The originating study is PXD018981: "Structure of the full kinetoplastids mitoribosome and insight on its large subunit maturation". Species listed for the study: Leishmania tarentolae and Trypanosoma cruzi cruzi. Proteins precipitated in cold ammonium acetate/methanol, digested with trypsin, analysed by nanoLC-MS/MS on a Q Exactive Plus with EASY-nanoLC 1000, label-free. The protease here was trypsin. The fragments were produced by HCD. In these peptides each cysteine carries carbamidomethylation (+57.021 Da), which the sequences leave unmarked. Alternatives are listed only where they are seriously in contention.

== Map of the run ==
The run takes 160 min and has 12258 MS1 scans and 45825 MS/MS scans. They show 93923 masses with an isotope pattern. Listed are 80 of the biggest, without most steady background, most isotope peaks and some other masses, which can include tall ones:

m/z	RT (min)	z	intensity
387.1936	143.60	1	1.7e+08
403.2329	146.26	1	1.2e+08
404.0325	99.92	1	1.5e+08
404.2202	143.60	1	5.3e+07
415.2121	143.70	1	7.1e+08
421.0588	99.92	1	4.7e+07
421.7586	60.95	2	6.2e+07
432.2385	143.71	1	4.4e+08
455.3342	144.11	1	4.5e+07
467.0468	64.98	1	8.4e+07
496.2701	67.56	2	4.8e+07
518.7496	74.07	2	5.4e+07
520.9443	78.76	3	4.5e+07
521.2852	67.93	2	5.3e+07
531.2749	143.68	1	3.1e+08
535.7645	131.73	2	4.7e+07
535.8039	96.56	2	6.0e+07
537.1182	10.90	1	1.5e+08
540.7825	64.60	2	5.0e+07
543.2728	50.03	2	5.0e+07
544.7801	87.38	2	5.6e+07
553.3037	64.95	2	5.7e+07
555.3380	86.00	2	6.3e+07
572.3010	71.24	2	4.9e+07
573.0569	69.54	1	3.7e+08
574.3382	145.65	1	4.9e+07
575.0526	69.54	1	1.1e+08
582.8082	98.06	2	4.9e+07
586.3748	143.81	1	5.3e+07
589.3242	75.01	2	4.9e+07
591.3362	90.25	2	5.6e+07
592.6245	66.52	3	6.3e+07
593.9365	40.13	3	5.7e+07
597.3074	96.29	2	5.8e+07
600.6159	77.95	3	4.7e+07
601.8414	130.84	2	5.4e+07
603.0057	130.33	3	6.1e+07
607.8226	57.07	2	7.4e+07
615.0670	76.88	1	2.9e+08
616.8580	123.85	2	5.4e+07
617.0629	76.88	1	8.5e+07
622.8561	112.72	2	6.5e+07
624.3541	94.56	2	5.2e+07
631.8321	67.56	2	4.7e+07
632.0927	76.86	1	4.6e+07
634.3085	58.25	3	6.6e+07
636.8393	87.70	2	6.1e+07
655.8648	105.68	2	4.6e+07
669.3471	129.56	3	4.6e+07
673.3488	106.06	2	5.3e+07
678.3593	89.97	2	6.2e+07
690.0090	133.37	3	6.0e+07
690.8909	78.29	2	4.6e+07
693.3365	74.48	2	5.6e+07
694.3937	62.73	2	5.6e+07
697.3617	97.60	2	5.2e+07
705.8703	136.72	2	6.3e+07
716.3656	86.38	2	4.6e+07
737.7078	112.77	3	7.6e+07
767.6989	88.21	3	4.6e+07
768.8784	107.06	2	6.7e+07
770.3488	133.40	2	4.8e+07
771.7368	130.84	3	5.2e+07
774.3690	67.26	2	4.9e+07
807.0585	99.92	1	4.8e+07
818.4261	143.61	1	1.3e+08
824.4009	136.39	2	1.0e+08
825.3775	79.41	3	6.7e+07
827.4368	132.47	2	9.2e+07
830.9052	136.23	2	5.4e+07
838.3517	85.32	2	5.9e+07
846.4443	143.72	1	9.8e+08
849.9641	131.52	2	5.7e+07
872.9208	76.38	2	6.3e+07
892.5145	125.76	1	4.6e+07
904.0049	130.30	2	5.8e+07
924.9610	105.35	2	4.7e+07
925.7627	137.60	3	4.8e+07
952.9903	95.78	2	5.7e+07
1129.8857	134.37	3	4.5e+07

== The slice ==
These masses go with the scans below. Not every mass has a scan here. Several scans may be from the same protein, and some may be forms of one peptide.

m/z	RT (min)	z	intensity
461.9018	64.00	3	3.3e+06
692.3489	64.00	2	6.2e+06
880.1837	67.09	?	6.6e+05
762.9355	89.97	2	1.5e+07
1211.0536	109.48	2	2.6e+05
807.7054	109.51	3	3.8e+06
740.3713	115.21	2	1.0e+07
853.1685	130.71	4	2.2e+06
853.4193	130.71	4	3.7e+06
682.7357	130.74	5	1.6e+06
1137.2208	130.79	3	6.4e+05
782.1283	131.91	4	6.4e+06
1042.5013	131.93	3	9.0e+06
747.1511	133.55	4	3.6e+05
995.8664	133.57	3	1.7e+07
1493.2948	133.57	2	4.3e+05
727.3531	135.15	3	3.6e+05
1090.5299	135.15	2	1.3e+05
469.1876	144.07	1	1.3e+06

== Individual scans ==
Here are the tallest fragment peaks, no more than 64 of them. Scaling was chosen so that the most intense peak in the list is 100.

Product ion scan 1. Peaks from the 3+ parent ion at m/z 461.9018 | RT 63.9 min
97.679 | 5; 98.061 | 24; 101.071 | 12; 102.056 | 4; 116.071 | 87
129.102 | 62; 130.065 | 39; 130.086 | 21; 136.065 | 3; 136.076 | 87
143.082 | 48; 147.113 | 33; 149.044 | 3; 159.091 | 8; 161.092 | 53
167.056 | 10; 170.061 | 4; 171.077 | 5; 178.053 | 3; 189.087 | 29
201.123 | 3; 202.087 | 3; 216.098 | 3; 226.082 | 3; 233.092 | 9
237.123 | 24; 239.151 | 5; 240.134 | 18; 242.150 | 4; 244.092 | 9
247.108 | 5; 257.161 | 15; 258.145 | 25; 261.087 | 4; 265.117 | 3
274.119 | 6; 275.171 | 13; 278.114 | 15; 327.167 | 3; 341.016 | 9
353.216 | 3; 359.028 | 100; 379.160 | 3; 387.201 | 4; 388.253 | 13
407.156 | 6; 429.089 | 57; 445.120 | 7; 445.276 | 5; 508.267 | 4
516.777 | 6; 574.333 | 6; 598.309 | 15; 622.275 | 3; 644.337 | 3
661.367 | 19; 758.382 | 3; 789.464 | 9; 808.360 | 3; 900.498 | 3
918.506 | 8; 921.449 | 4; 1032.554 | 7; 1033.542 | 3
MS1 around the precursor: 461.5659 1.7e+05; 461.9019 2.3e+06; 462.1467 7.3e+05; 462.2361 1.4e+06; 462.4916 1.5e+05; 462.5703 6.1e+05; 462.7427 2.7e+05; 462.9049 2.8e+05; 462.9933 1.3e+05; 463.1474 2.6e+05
Call: STYNEKSWLQK
Confidence in the match: almost certain, 99%
Not ruled out: none
Peak identities:
ion	m/z
Q immonium	101.071
E immonium	102.056
y1-18	129.102
y1-17	130.086
Y immonium	136.076
y1	147.113
W immonium	159.091
a2	161.092
b2-18	171.077
b2	189.087
y2-18	257.161
y2-17	258.145
y2	275.171
int TYN	379.160
int SWL	387.201
y3	388.253
int YNE	407.156
y8-17(2+)	508.267
y8(2+)	516.777
y4	574.333
y9(2+)	598.309
y5-17	644.337
y5	661.367
y6	789.464
y7-18	900.498
y7	918.506
y8	1032.554

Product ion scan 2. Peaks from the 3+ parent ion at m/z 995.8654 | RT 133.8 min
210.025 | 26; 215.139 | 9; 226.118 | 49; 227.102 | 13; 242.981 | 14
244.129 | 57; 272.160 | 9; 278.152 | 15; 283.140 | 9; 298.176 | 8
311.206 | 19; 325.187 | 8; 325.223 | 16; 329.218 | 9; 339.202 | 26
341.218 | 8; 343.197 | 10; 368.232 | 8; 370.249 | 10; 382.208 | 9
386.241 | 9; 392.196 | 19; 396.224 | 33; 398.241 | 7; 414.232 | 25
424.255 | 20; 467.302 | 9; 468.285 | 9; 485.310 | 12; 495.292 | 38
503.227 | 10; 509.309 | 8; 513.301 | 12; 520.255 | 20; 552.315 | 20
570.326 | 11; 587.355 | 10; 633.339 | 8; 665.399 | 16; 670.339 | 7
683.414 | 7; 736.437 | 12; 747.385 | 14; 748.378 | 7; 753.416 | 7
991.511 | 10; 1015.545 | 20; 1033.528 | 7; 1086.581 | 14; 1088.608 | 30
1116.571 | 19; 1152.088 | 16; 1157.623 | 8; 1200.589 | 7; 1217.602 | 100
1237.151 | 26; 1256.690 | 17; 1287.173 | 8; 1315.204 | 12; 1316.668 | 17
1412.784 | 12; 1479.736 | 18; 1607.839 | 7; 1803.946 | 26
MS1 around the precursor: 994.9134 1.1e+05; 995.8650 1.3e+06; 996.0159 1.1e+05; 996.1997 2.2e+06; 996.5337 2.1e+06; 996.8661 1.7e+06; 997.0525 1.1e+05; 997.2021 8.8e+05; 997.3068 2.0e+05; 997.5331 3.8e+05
Call: AATLGVGIAPETTPVKYVPEMLNIQNMK
Confidence in the match: almost certain, 99%
Not ruled out: none
Peak identities:
ion	m/z
int TL	215.139
b3-18	226.118
int PE	227.102
b3	244.129
int TLG	272.160
y2	278.152
int TPV	298.176
int PVK	325.223
b4-18	339.202
int LNI	341.218
int ATLG	343.197
a5	386.241
y3	392.196
b5-18	396.224
b5	414.232
a6	485.310
b6-18	495.292
y4-17	503.227
b6	513.301
y4	520.255
b7-18	552.315
b7	570.326
int PVKYV	587.355
y5	633.339
b8-18	665.399
b8	683.414
b9-18	736.437
y6	747.385
y8	991.511
y19(2+)	1116.571
y20(2+)	1152.088
y10-17	1200.589
y10	1217.602
y22(2+)	1237.151
y24(2+)	1315.204
y11	1316.668
y12	1479.736
y13	1607.839
y15	1803.946

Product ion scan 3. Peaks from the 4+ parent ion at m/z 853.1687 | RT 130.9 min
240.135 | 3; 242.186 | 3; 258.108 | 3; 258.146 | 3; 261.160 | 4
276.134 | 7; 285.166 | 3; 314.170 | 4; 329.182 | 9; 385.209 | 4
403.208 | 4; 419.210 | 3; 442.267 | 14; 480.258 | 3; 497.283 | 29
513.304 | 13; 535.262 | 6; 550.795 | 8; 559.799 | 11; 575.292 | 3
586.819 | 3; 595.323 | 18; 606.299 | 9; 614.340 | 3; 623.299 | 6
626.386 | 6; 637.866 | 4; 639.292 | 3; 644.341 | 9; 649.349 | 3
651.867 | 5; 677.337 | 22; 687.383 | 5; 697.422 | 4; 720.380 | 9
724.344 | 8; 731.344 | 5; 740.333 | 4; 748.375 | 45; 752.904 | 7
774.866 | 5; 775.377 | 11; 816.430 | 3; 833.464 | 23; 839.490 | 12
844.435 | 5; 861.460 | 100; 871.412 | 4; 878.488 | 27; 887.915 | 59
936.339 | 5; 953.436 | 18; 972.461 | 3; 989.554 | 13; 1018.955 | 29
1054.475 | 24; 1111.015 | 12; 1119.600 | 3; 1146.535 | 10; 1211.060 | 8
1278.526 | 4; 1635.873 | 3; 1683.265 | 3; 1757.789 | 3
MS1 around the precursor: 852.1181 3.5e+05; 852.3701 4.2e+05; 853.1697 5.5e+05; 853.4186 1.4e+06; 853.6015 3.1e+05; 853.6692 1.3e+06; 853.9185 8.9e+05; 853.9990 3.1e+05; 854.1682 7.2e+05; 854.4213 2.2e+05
Call: QRYSAAALKEALAMMPEGFETCDVSRPPQR
Confidence in the match: almost certain, 98%
Not ruled out: none
Peak identities:
ion	m/z
int KE-18	240.135
int LK	242.186
int KE	258.146
b2	285.166
int EAL	314.170
int KEA	329.182
int EALA	385.209
int ALKE	442.267
y4-17	480.258
y4	497.283
b4	535.262
b10-18(2+)	550.795
b10(2+)	559.799
b11(2+)	595.323
b5	606.299
b12(2+)	651.867
b6	677.337
b13(2+)	687.383
a7	720.380
b7-17	731.344
b7	748.375
b14(2+)	752.904
y13(2+)	774.866
a8	833.464
y7	839.490
b8-17	844.435
b8	861.460
y15(2+)	887.915
y16(2+)	953.436
b9	989.554
y17(2+)	1018.955
y18(2+)	1054.475
y19(2+)	1111.015
y20(2+)	1146.535
y21(2+)	1211.060
y15-17	1757.789

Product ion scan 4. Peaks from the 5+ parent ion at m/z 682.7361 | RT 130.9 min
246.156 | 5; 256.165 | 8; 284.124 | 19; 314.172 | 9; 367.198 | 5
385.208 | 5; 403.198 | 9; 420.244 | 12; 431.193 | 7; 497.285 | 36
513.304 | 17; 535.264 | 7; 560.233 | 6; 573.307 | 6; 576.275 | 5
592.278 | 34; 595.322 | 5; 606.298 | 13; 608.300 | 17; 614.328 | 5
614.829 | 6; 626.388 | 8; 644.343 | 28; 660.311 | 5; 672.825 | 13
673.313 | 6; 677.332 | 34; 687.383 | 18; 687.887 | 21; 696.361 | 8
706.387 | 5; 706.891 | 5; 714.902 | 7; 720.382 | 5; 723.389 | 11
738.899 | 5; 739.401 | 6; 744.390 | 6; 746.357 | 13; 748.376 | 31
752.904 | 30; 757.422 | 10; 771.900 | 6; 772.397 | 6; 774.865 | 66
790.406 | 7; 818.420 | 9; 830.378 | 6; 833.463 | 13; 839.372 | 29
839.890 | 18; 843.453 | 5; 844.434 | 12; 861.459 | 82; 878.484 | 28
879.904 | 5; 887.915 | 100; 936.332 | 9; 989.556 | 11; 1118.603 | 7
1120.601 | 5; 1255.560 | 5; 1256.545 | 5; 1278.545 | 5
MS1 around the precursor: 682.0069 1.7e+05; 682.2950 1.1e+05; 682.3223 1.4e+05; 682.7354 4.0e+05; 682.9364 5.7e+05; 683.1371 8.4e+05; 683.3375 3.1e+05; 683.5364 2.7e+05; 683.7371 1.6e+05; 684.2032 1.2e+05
Same neutral mass as scan 3, in a different charge state and at about the same time. The peaks in common include scan 3's b8, b9, b11(2+), b13(2+), b14(2+), y4, y13(2+) and y15(2+).
Call: QRYSAAALKEALAMMPEGFETCDVSRPPQR
Confidence in the match: almost certain, 99%
Not ruled out: none
Peak identities:
ion	m/z
int AAL	256.165
int PEG	284.124
int EAL	314.172
int EALA	385.208
y7(2+)	420.244
int PEGF	431.193
y4	497.285
b4	535.264
int PEGFE	560.233
y15(3+)	592.278
b11(2+)	595.322
b5	606.298
y10(2+)	608.300
b6-17	660.311
y11(2+)	672.825
b6	677.332
b13(2+)	687.383
b13(2+)+i	687.887
a7	720.382
y6-17	723.389
b14-17(2+)	744.390
y12(2+)	746.357
b7	748.376
b14(2+)	752.904
y13(2+)	774.865
b15(2+)	818.420
y14-18(2+)	830.378
a8	833.463
b8-18	843.453
b8-17	844.434
b8	861.459
y15(2+)	887.915
b9	989.556
b10	1118.603

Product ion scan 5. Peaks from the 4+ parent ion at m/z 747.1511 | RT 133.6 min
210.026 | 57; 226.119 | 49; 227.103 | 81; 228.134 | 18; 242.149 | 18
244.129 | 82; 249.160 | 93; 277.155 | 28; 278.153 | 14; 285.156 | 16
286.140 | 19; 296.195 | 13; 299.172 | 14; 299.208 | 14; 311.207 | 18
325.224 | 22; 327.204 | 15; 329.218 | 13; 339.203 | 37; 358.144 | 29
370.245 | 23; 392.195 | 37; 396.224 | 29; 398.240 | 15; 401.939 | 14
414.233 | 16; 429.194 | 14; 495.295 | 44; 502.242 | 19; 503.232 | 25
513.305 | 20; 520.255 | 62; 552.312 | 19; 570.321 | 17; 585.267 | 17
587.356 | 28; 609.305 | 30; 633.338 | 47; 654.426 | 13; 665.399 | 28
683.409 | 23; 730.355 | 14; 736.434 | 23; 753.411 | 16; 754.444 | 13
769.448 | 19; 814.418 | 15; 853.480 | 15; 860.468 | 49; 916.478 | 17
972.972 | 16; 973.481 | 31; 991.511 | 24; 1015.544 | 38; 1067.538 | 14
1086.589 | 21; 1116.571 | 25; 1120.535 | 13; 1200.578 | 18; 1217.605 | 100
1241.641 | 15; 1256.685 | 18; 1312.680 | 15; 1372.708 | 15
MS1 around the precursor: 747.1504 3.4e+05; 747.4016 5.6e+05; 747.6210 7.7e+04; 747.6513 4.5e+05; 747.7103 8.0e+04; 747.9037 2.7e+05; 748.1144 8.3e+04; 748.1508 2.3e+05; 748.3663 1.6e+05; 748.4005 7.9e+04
The same neutral mass as scan 2, in a different charge state and at about the same time. Shared peaks include that scan's b8, y2, y3, y4, y5, y8, y10 and y19(2+).
Call: AATLGVGIAPETTPVKYVPEMLNIQNMK
Confidence in the match: almost certain, 99%
Not ruled out: none
Peak identities:
ion	m/z
b3-18	226.119
int PE	227.103
int LN	228.134
int IQ	242.149
b3	244.129
y2	278.153
int PVK	325.224
int LGVG	327.204
b4-18	339.203
int PEM	358.144
y3	392.195
b5-18	396.224
b5	414.233
int PETT	429.194
b6-18	495.295
y4-18	502.242
y4-17	503.232
b6	513.305
y4	520.255
b7-18	552.312
b7	570.321
int PEMLN	585.267
int PVKYV	587.356
y10(2+)	609.305
y5	633.338
b8-18	665.399
b8	683.409
y6-17	730.355
b9-18	736.434
b9	754.444
y7	860.468
y8	991.511
y19(2+)	1116.571
y9	1120.535
y10-17	1200.578
y10	1217.605

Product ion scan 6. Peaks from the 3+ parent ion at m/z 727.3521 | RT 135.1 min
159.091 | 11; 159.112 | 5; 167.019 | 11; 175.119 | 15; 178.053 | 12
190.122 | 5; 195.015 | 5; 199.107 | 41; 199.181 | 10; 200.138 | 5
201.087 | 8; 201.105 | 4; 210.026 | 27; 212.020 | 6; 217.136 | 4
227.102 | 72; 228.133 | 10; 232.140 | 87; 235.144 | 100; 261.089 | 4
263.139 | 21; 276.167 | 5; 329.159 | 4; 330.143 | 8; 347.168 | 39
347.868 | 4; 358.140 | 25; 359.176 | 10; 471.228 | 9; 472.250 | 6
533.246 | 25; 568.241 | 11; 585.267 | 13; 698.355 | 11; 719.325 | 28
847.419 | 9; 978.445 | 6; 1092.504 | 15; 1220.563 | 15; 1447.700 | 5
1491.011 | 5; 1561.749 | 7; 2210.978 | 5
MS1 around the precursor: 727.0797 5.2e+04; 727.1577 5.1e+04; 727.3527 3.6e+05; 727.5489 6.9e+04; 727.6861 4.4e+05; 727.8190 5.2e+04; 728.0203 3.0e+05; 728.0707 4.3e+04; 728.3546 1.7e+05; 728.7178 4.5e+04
Call: YVPEMLNIQNMKWWN(+0.98)GR
Confidence in the match: almost certain, 99%
Not ruled out: none
Peak identities:
ion	m/z
W immonium	159.091
y1	175.119
int PE-28	199.107
int LN-28	200.138
int PE	227.102
int LN	228.133
y2	232.140
a2	235.144
int EM	261.089
b2	263.139
y3-18	329.159
y3-17	330.143
y3	347.168
int PEM	358.140
int MLN	359.176
b4-18	471.228
y4	533.246
int PEMLN	585.267
int PEMLNI	698.355
y5	719.325
y6	847.419
y8	1092.504
y9	1220.563
y11	1447.700

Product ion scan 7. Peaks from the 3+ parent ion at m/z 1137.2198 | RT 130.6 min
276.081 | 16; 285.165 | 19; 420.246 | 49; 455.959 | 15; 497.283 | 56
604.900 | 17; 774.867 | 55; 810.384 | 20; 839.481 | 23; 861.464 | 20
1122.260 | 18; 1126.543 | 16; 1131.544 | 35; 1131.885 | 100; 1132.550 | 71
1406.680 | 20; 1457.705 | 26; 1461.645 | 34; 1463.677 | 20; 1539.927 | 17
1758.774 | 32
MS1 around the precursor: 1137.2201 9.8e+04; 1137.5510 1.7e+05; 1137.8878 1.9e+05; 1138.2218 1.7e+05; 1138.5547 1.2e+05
Same neutral mass as scan 4, in a different charge state and at about the same time. The peaks in common include scan 4's b8, y4, y7(2+) and y13(2+).
Call: QRYSAAALKEALAMMPEGFETCDVSRPPQR
Confidence in the match: about even, 60%
Not ruled out: none
Peak identities:
ion	m/z
b2	285.165
y7(2+)	420.246
y4	497.283
y13(2+)	774.867
y7	839.481
b8	861.464
prec-17(3+)	1131.544
prec-17(3+)+i	1131.885

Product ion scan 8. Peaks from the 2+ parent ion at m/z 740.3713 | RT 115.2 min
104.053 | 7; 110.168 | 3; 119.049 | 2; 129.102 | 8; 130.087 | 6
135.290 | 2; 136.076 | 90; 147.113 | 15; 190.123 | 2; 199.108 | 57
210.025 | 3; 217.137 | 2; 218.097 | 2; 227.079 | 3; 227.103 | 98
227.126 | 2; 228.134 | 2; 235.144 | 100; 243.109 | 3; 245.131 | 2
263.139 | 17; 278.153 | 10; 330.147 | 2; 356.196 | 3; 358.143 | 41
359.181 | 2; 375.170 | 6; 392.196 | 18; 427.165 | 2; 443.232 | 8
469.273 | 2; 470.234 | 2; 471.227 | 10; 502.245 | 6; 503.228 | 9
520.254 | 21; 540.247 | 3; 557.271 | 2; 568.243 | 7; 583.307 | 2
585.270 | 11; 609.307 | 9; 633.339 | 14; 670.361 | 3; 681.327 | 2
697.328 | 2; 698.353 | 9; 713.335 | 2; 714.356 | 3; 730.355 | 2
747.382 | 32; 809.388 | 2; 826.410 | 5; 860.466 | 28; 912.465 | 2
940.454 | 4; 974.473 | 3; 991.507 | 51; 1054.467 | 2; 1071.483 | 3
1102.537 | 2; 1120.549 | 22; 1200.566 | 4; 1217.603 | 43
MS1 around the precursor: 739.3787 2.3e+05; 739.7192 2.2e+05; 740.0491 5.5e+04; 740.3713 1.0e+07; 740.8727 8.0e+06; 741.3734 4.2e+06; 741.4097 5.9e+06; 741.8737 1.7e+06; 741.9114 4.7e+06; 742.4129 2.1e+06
Against scan 2, the neutral mass is about 1505.85 Da lighter. The peaks in common include scan 2's y2, y3, y4, y5, y6, y8 and y10.
Call: YVPEMLNIQNMK
Confidence in the match: almost certain, 99%
Not ruled out: none
Peak identities:
ion	m/z
M immonium	104.053
y1-18	129.102
y1-17	130.087
Y immonium	136.076
y1	147.113
int PE-28	199.108
int PE	227.103
int LN	228.134
a2	235.144
int QN	243.109
b2-18	245.131
b2	263.139
y2	278.153
int NIQ	356.196
int PEM	358.143
y3-17	375.170
y3	392.196
int NIQN	470.234
b4-18	471.227
y4-18	502.245
y4-17	503.228
y4	520.254
int PEMLN	585.270
y10(2+)	609.307
y5	633.339
int PEMLNI	698.353
y6-17	730.355
y6	747.382
y7	860.466
y8-17	974.473
y8	991.507
y9-18	1102.537
y9	1120.549
y10-17	1200.566
y10	1217.603

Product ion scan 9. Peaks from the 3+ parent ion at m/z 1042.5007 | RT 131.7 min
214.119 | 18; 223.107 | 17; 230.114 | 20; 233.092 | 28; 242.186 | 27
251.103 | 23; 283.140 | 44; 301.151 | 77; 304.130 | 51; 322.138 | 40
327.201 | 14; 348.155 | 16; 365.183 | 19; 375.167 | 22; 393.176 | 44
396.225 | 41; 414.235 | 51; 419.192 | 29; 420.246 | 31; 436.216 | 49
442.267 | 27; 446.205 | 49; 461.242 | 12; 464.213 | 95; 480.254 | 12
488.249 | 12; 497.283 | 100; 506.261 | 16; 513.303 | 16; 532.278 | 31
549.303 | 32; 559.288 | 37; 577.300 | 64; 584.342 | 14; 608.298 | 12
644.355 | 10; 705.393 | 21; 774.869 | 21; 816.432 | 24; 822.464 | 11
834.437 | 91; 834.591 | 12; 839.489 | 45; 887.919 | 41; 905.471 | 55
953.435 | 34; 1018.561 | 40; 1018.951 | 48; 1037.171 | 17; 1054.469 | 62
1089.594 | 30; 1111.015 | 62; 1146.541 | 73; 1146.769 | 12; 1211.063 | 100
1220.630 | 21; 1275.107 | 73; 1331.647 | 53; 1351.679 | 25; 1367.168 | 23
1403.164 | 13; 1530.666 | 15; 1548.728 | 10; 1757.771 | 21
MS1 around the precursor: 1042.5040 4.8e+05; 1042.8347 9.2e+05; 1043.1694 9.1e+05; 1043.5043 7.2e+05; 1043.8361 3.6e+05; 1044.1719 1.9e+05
Compared with scan 4, the neutral mass is about 284.16 Da lighter. Recurring here: that scan's y4, y7(2+), y10(2+), y13(2+) and y15(2+). Shifted by that mass: that scan's b4 to 251.103 (b2 here), b5 to 322.138 (b3 here), b6 to 393.176 (b4 here), b7 to 464.213 (b5 here), b8 to 577.300 (b6 here).
Call: YSAAALKEALAMMPEGFETCDVSRPPQR
Confidence in the match: almost certain, 99%
Not ruled out: none
Peak identities:
ion	m/z
int AAA	214.119
a2	223.107
int SAA	230.114
b2-18	233.092
int LK	242.186
b2	251.103
int SAAA	301.151
b3-18	304.130
b3	322.138
y5(2+)	327.201
a4	365.183
b4-18	375.167
b4	393.176
y7(2+)	420.246
a5	436.216
int ALKE	442.267
b5-18	446.205
b5	464.213
y4-17	480.254
y4	497.283
a6	549.303
b6-18	559.288
b6	577.300
y10(2+)	608.298
b7	705.393
y13(2+)	774.869
b8-18	816.432
y7-17	822.464
b8	834.437
y7	839.489
y15(2+)	887.919
b9	905.471
y16(2+)	953.435
b10	1018.561
y17(2+)	1018.951
y18(2+)	1054.469
b11	1089.594
y19(2+)	1111.015
y20(2+)	1146.541
y21(2+)	1211.063
b12	1220.630
y22(2+)	1275.107
y23(2+)	1331.647
b13	1351.679
y24(2+)	1367.168
b26-18(2+)	1403.164
y13	1548.728
y15-17	1757.771

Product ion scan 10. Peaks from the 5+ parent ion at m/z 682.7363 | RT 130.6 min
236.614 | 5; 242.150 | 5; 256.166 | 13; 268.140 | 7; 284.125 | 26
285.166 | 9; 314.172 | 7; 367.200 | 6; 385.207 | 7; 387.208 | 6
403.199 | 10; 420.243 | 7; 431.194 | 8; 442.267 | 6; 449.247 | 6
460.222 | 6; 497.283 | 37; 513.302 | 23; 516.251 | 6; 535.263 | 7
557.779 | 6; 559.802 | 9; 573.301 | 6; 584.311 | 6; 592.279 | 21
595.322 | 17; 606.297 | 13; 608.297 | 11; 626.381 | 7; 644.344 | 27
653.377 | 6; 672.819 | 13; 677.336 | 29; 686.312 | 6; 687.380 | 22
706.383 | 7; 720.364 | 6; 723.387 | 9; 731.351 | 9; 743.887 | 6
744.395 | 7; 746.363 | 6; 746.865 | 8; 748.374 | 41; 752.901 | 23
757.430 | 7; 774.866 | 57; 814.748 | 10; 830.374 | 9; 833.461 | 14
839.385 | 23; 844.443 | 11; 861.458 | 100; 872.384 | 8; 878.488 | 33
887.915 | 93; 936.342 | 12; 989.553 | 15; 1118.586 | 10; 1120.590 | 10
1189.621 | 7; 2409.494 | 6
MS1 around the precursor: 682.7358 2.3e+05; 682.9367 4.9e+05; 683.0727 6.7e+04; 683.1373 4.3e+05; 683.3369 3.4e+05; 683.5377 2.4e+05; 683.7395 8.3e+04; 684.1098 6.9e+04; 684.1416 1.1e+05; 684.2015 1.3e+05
Same neutral mass as scan 3, at another charge and at about the same time. Shared peaks include scan 3's b9, b10(2+), b11(2+), b13(2+), b14(2+), y4, y13(2+) and y15(2+).
Call: QRYSAAALKEALAMMPEGFETCDVSRPPQR
Confidence in the match: almost certain, 98%
Not ruled out: none
Peak identities:
ion	m/z
int AAL	256.166
b2-17	268.140
int PEG	284.125
b2	285.166
int EAL	314.172
int EALA	385.207
int ALAM	387.208
y7(2+)	420.243
int PEGF	431.194
int ALKE	442.267
y4	497.283
b4	535.263
y9(2+)	557.779
b10(2+)	559.802
y15(3+)	592.279
b11(2+)	595.322
b5	606.297
y10(2+)	608.297
y5	653.377
y11(2+)	672.819
b6	677.336
b13(2+)	687.380
y6-17	723.387
b7-17	731.351
b14-18(2+)	743.887
b14-17(2+)	744.395
y12(2+)	746.363
y12(2+)+i	746.865
b7	748.374
b14(2+)	752.901
y13(2+)	774.866
y14-18(2+)	830.374
a8	833.461
y14(2+)	839.385
b8-17	844.443
b8	861.458
y15(2+)	887.915
b9	989.553
b10	1118.586
b11	1189.621

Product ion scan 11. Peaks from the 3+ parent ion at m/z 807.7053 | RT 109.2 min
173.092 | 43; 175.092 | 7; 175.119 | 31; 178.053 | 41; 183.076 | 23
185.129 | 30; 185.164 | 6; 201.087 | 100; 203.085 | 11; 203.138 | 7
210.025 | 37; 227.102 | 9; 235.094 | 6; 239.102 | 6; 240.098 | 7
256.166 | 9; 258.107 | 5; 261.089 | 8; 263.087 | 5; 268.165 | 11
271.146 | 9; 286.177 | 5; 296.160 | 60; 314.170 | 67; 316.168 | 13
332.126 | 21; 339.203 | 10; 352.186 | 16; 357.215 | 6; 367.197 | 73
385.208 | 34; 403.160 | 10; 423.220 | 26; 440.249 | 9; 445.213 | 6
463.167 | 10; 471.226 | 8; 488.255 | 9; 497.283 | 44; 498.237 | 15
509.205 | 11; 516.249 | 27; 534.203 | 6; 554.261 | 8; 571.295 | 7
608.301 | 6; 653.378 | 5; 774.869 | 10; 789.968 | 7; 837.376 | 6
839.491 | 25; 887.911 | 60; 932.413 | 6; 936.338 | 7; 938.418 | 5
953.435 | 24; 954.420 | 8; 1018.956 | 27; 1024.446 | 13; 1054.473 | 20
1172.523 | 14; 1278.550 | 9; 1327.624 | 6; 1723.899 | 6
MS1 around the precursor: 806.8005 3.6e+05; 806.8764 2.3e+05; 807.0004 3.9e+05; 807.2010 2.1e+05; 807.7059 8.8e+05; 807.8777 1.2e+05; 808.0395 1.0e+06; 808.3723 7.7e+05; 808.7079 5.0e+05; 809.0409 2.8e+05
Compared with scan 9, the neutral mass is about 704.39 Da lighter. The peaks in common include scan 9's y4, y7, y10(2+), y13(2+), y15(2+), y16(2+), y17(2+) and y18(2+). Shifted by that mass: that scan's b9 to 201.087 (b2 here), b10 to 314.170 (b3 here), b11 to 385.208 (b4 here), b12 to 516.249 (b5 here).
Call: EALAMMPEGFETCDVSRPPQR
Confidence in the match: almost certain, 99%
Not ruled out: none
Peak identities:
ion	m/z
a2	173.092
int AM-28	175.092
y1	175.119
b2-18	183.076
int AL	185.129
b2	201.087
int AM	203.085
int PE	227.102
int MM-28	235.094
int ALA	256.166
int MM	263.087
a3	286.177
b3-18	296.160
b3	314.170
int LAM	316.168
a4	357.215
b4-18	367.197
b4	385.208
a5	488.255
y4	497.283
b5-18	498.237
b5	516.249
y10(2+)	608.301
y5	653.378
y13(2+)	774.869
y7	839.491
y15(2+)	887.911
y16(2+)	953.435
y17(2+)	1018.956
y18(2+)	1054.473

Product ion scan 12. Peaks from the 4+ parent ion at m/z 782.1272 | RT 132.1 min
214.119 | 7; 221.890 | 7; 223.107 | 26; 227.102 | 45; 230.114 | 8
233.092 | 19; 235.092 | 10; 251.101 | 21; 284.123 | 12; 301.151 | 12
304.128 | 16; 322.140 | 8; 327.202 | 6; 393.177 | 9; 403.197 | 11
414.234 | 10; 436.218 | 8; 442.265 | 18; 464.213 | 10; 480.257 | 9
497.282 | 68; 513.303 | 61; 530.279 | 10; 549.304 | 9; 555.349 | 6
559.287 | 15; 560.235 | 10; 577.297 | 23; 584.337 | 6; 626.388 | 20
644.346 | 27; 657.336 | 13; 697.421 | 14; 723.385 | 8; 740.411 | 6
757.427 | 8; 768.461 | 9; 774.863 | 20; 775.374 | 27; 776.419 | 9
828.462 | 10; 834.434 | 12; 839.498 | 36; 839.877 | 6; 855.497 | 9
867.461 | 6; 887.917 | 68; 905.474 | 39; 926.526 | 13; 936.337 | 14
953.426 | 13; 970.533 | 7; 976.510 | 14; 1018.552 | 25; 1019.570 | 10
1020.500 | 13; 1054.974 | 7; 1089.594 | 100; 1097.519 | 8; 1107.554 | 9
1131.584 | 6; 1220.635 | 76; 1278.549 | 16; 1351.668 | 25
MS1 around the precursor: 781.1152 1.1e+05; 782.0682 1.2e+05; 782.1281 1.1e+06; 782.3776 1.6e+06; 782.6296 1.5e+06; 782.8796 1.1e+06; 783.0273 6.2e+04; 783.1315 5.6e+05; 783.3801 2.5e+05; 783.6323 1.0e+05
The same neutral mass as scan 9, at another charge and at about the same time. The peaks in common include scan 9's b10, b11, b12, b13, y4, y13(2+), y15(2+) and y16(2+).
Call: YSAAALKEALAMMPEGFETCDVSRPPQR
Confidence in the match: almost certain, 99%
Not ruled out: none
Peak identities:
ion	m/z
int AAA	214.119
a2	223.107
int PE	227.102
int SAA	230.114
b2-18	233.092
b2	251.101
int PEG	284.123
int SAAA	301.151
b3-18	304.128
b3	322.140
int AAAL	327.202
b4	393.177
a5	436.218
int ALKE	442.265
b5	464.213
y4-17	480.257
y4	497.282
a6	549.304
b6-18	559.287
int PEGFE	560.235
b6	577.297
y6-17	723.385
y6	740.411
y13(2+)	774.863
b8	834.434
y15(2+)	887.917
b9	905.474
y16(2+)	953.426
b10	1018.552
b11	1089.594
y9-17	1097.519
b12	1220.635
b13	1351.668

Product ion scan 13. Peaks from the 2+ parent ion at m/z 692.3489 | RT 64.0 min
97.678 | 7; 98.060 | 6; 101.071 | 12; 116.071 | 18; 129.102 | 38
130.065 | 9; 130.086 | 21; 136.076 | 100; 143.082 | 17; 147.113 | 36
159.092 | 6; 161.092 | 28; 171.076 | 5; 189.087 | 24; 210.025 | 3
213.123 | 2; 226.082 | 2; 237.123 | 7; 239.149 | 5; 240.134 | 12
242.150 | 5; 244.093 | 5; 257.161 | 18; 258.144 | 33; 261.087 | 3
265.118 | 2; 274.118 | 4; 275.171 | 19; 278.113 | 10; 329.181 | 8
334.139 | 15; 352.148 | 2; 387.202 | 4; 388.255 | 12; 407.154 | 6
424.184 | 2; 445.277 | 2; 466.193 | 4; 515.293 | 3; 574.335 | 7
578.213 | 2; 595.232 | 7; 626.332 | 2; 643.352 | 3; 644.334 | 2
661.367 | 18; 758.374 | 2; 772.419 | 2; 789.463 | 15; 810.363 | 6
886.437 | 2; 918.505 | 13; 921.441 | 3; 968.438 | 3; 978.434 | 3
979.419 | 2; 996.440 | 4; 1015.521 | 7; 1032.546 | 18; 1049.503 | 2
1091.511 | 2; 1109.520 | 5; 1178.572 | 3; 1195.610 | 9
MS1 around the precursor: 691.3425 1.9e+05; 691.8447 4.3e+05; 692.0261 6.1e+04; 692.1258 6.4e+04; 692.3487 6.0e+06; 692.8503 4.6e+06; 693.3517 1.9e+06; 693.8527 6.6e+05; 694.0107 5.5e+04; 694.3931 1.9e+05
The same neutral mass as scan 1, in a different charge state and at about the same time. Recurring here: that scan's y1, y2, y3, y4, y5, y6, y7 and y8.
Call: STYNEKSWLQK
Confidence in the match: almost certain, 99%
Not ruled out: none
Peak identities:
ion	m/z
Q immonium	101.071
y1-18	129.102
y1-17	130.086
Y immonium	136.076
y1	147.113
W immonium	159.092
a2	161.092
b2-18	171.076
b2	189.087
int NE-18	226.082
int TY-28	237.123
int LQ	242.150
int NE	244.093
y2-18	257.161
y2-17	258.144
int TY	265.118
int SW	274.118
y2	275.171
int YN	278.113
b3-18	334.139
b3	352.148
int SWL	387.202
y3	388.255
int YNE	407.154
b4	466.193
y4	574.335
b5-17	578.213
b5	595.232
y5-18	643.352
y5-17	644.334
y5	661.367
y6	789.463
b7	810.363
y7	918.505
b8-18	978.434
b8-17	979.419
b8	996.440
y8-17	1015.521
y8	1032.546
b9-18	1091.511
b9	1109.520
y9	1195.610

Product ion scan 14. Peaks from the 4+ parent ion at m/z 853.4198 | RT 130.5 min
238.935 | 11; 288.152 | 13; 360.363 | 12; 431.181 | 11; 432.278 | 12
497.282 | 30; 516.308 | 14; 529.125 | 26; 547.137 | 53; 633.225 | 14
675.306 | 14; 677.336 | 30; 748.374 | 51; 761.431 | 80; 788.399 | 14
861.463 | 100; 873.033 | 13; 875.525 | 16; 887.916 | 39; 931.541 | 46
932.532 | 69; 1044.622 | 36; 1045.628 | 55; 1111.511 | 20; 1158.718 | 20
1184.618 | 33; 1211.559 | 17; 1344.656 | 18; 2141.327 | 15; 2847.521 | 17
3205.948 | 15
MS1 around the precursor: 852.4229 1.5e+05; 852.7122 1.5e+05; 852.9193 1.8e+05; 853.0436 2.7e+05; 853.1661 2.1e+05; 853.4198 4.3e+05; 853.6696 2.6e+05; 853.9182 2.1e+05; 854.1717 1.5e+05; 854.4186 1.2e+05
Call: QRYSAAALKEALAMMPEGFETCDVSRPPQR via the M+1 peak
Confidence in the match: about even, 60%
Not ruled out: none
Peak identities:
ion	m/z
int AMMP	431.181
y4	497.282
b6	677.336
b7	748.374
b8	861.463
y15(2+)	887.916
y11	1344.656

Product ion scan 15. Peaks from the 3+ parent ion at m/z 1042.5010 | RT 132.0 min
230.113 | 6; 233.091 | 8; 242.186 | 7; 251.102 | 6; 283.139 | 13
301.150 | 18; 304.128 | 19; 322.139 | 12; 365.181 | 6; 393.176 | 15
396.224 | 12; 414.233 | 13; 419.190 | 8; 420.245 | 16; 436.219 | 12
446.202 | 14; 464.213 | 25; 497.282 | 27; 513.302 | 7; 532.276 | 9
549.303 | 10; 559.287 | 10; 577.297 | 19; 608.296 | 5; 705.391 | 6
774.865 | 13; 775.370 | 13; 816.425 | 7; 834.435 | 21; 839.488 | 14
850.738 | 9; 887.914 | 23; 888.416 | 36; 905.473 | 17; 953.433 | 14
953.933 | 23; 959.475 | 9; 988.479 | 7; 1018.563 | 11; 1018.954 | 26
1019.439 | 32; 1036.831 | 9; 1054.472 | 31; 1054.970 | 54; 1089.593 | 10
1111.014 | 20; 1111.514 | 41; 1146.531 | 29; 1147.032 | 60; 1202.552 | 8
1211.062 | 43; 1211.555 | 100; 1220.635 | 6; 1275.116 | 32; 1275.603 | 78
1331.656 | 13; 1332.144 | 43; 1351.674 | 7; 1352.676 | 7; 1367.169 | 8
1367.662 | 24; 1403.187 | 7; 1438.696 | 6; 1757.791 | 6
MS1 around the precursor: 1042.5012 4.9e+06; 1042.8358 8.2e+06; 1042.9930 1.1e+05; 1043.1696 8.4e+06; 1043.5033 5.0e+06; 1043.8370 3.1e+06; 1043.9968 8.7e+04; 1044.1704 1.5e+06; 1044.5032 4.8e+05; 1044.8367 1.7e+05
Same precursor as scan 9 and at about the same time. Shared peaks include scan 9's y15(2+), y16(2+), y17(2+), y18(2+), y19(2+), y20(2+), y21(2+) and y24(2+).
Call: YSAAALKEALAMMPEGFETCDVSRPPQR
Confidence in the match: almost certain, 99%
Not ruled out: none
Peak identities:
ion	m/z
int SAA	230.113
b2-18	233.091
int LK	242.186
b2	251.102
int SAAA	301.150
b3-18	304.128
b3	322.139
a4	365.181
b4	393.176
y7(2+)	420.245
a5	436.219
b5-18	446.202
b5	464.213
y4	497.282
a6	549.303
b6-18	559.287
b6	577.297
y10(2+)	608.296
b7	705.391
y13(2+)	774.865
y13(2+)+i	775.370
b8-18	816.425
b8	834.435
y7	839.488
y15(2+)	887.914
y15(2+)+i	888.416
b9	905.473
y16(2+)	953.433
y16(2+)+i	953.933
b10	1018.563
y17(2+)	1018.954
prec-17(3+)	1036.831
y18(2+)	1054.472
y18(2+)+i	1054.970
b11	1089.593
y19(2+)	1111.014
y19(2+)+i	1111.514
y20(2+)	1146.531
y20(2+)+i	1147.032
y21(2+)	1211.062
y21(2+)+i	1211.555
b12	1220.635
b13	1351.674
b13+i	1352.676
y24(2+)	1367.169
y24(2+)+i	1367.662
y15-17	1757.791

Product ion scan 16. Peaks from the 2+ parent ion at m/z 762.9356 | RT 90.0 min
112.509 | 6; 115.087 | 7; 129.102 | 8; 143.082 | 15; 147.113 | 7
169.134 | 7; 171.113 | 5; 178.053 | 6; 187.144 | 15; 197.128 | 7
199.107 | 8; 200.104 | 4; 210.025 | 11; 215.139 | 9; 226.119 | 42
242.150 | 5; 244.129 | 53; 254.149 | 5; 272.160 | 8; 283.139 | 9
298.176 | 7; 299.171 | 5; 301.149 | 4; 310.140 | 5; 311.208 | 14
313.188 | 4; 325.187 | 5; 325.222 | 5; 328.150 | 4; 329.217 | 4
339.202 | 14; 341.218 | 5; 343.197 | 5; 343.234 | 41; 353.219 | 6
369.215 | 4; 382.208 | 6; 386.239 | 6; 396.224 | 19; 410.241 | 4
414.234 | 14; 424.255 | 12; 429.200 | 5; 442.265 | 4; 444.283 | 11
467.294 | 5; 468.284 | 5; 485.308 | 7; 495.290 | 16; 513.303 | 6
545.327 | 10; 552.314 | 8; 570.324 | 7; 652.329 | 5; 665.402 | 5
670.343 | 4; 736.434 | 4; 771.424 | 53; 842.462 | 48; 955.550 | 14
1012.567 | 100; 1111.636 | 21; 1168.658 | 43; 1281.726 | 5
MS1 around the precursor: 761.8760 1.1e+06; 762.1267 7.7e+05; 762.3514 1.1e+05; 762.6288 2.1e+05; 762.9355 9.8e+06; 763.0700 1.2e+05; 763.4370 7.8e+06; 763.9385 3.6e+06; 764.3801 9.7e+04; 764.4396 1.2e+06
Against scan 2, this peptide measures about 1460.72 Da lighter. Shared peaks include scan 2's b3, b5, b6 and b7. Shifted by that mass: scan 2's y15 to 343.234 (y3 here).
Call: AATLGVGIAPETTPVK
Confidence in the match: almost certain, 99%
Not ruled out: none
Peak identities:
ion	m/z
a2	115.087
y1-18	129.102
b2	143.082
y1	147.113
int PV-28	169.134
int LG	171.113
int TL-28	187.144
int PV	197.128
int TP	199.107
int TL	215.139
b3-18	226.119
int GIA	242.150
b3	244.129
int TLG-18	254.149
int TLG	272.160
int TPV	298.176
int PET-18	310.140
y3-18	325.222
int PET	328.150
b4-18	339.202
int VGIA	341.218
int ATLG	343.197
y3	343.234
a5	386.239
b5-18	396.224
b5	414.234
int PETT	429.200
y4	444.283
a6	485.308
b6-18	495.290
b6	513.303
y5	545.327
b7-18	552.314
b7	570.324
b8-18	665.402
b9-18	736.434
y7	771.424
y8	842.462
y9	955.550
y10	1012.567
y11	1111.636
y12	1168.658

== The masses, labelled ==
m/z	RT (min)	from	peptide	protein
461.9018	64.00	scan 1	STYNEKSWLQK	Uncharacterized protein (A0A640KLN4)
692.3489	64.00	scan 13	STYNEKSWLQK	Uncharacterized protein (A0A640KLN4)
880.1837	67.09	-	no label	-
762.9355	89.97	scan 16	AATLGVGIAPETTPVK	Uncharacterized protein (A0A640KLN4)
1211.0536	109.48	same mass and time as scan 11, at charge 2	EALAMMPEGFETCDVSRPPQR	Uncharacterized protein (A0A640KLN4)
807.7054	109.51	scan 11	EALAMMPEGFETCDVSRPPQR	Uncharacterized protein (A0A640KLN4)
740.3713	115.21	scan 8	YVPEMLNIQNMK	Uncharacterized protein (A0A640KLN4)
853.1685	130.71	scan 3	QRYSAAALKEALAMMPEGFETCDVSRPPQR	Uncharacterized protein (A0A640KLN4)
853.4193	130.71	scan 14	QRYSAAALKEALAMMPEGFETCDVSRPPQR via the M+1 peak (uncertain)	Uncharacterized protein (A0A640KLN4), if the peptide is right
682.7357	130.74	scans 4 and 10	QRYSAAALKEALAMMPEGFETCDVSRPPQR	Uncharacterized protein (A0A640KLN4)
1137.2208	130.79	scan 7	QRYSAAALKEALAMMPEGFETCDVSRPPQR (uncertain)	Uncharacterized protein (A0A640KLN4), if the peptide is right
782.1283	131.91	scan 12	YSAAALKEALAMMPEGFETCDVSRPPQR	Uncharacterized protein (A0A640KLN4)
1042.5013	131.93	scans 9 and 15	YSAAALKEALAMMPEGFETCDVSRPPQR	Uncharacterized protein (A0A640KLN4)
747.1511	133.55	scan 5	AATLGVGIAPETTPVKYVPEMLNIQNMK	Uncharacterized protein (A0A640KLN4)
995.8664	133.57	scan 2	AATLGVGIAPETTPVKYVPEMLNIQNMK	Uncharacterized protein (A0A640KLN4)
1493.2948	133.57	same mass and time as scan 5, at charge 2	AATLGVGIAPETTPVKYVPEMLNIQNMK	Uncharacterized protein (A0A640KLN4)
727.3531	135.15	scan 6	YVPEMLNIQNMKWWN(+0.98)GR	Uncharacterized protein (A0A640KLN4)
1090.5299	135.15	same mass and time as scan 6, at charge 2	YVPEMLNIQNMKWWN(+0.98)GR	Uncharacterized protein (A0A640KLN4)
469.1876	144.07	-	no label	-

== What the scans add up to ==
- Scans 1, 2, 3, 4, 5, 6, 8, 9, 10, 11, 12, 13, 15 and 16: 8 peptides of Uncharacterized protein (LtaPh_2824300, A0A640KLN4). These scans cover residues 11-43, 50-60 and 76-105 of its 244 residues. Scans 7 and 14 may belong here too.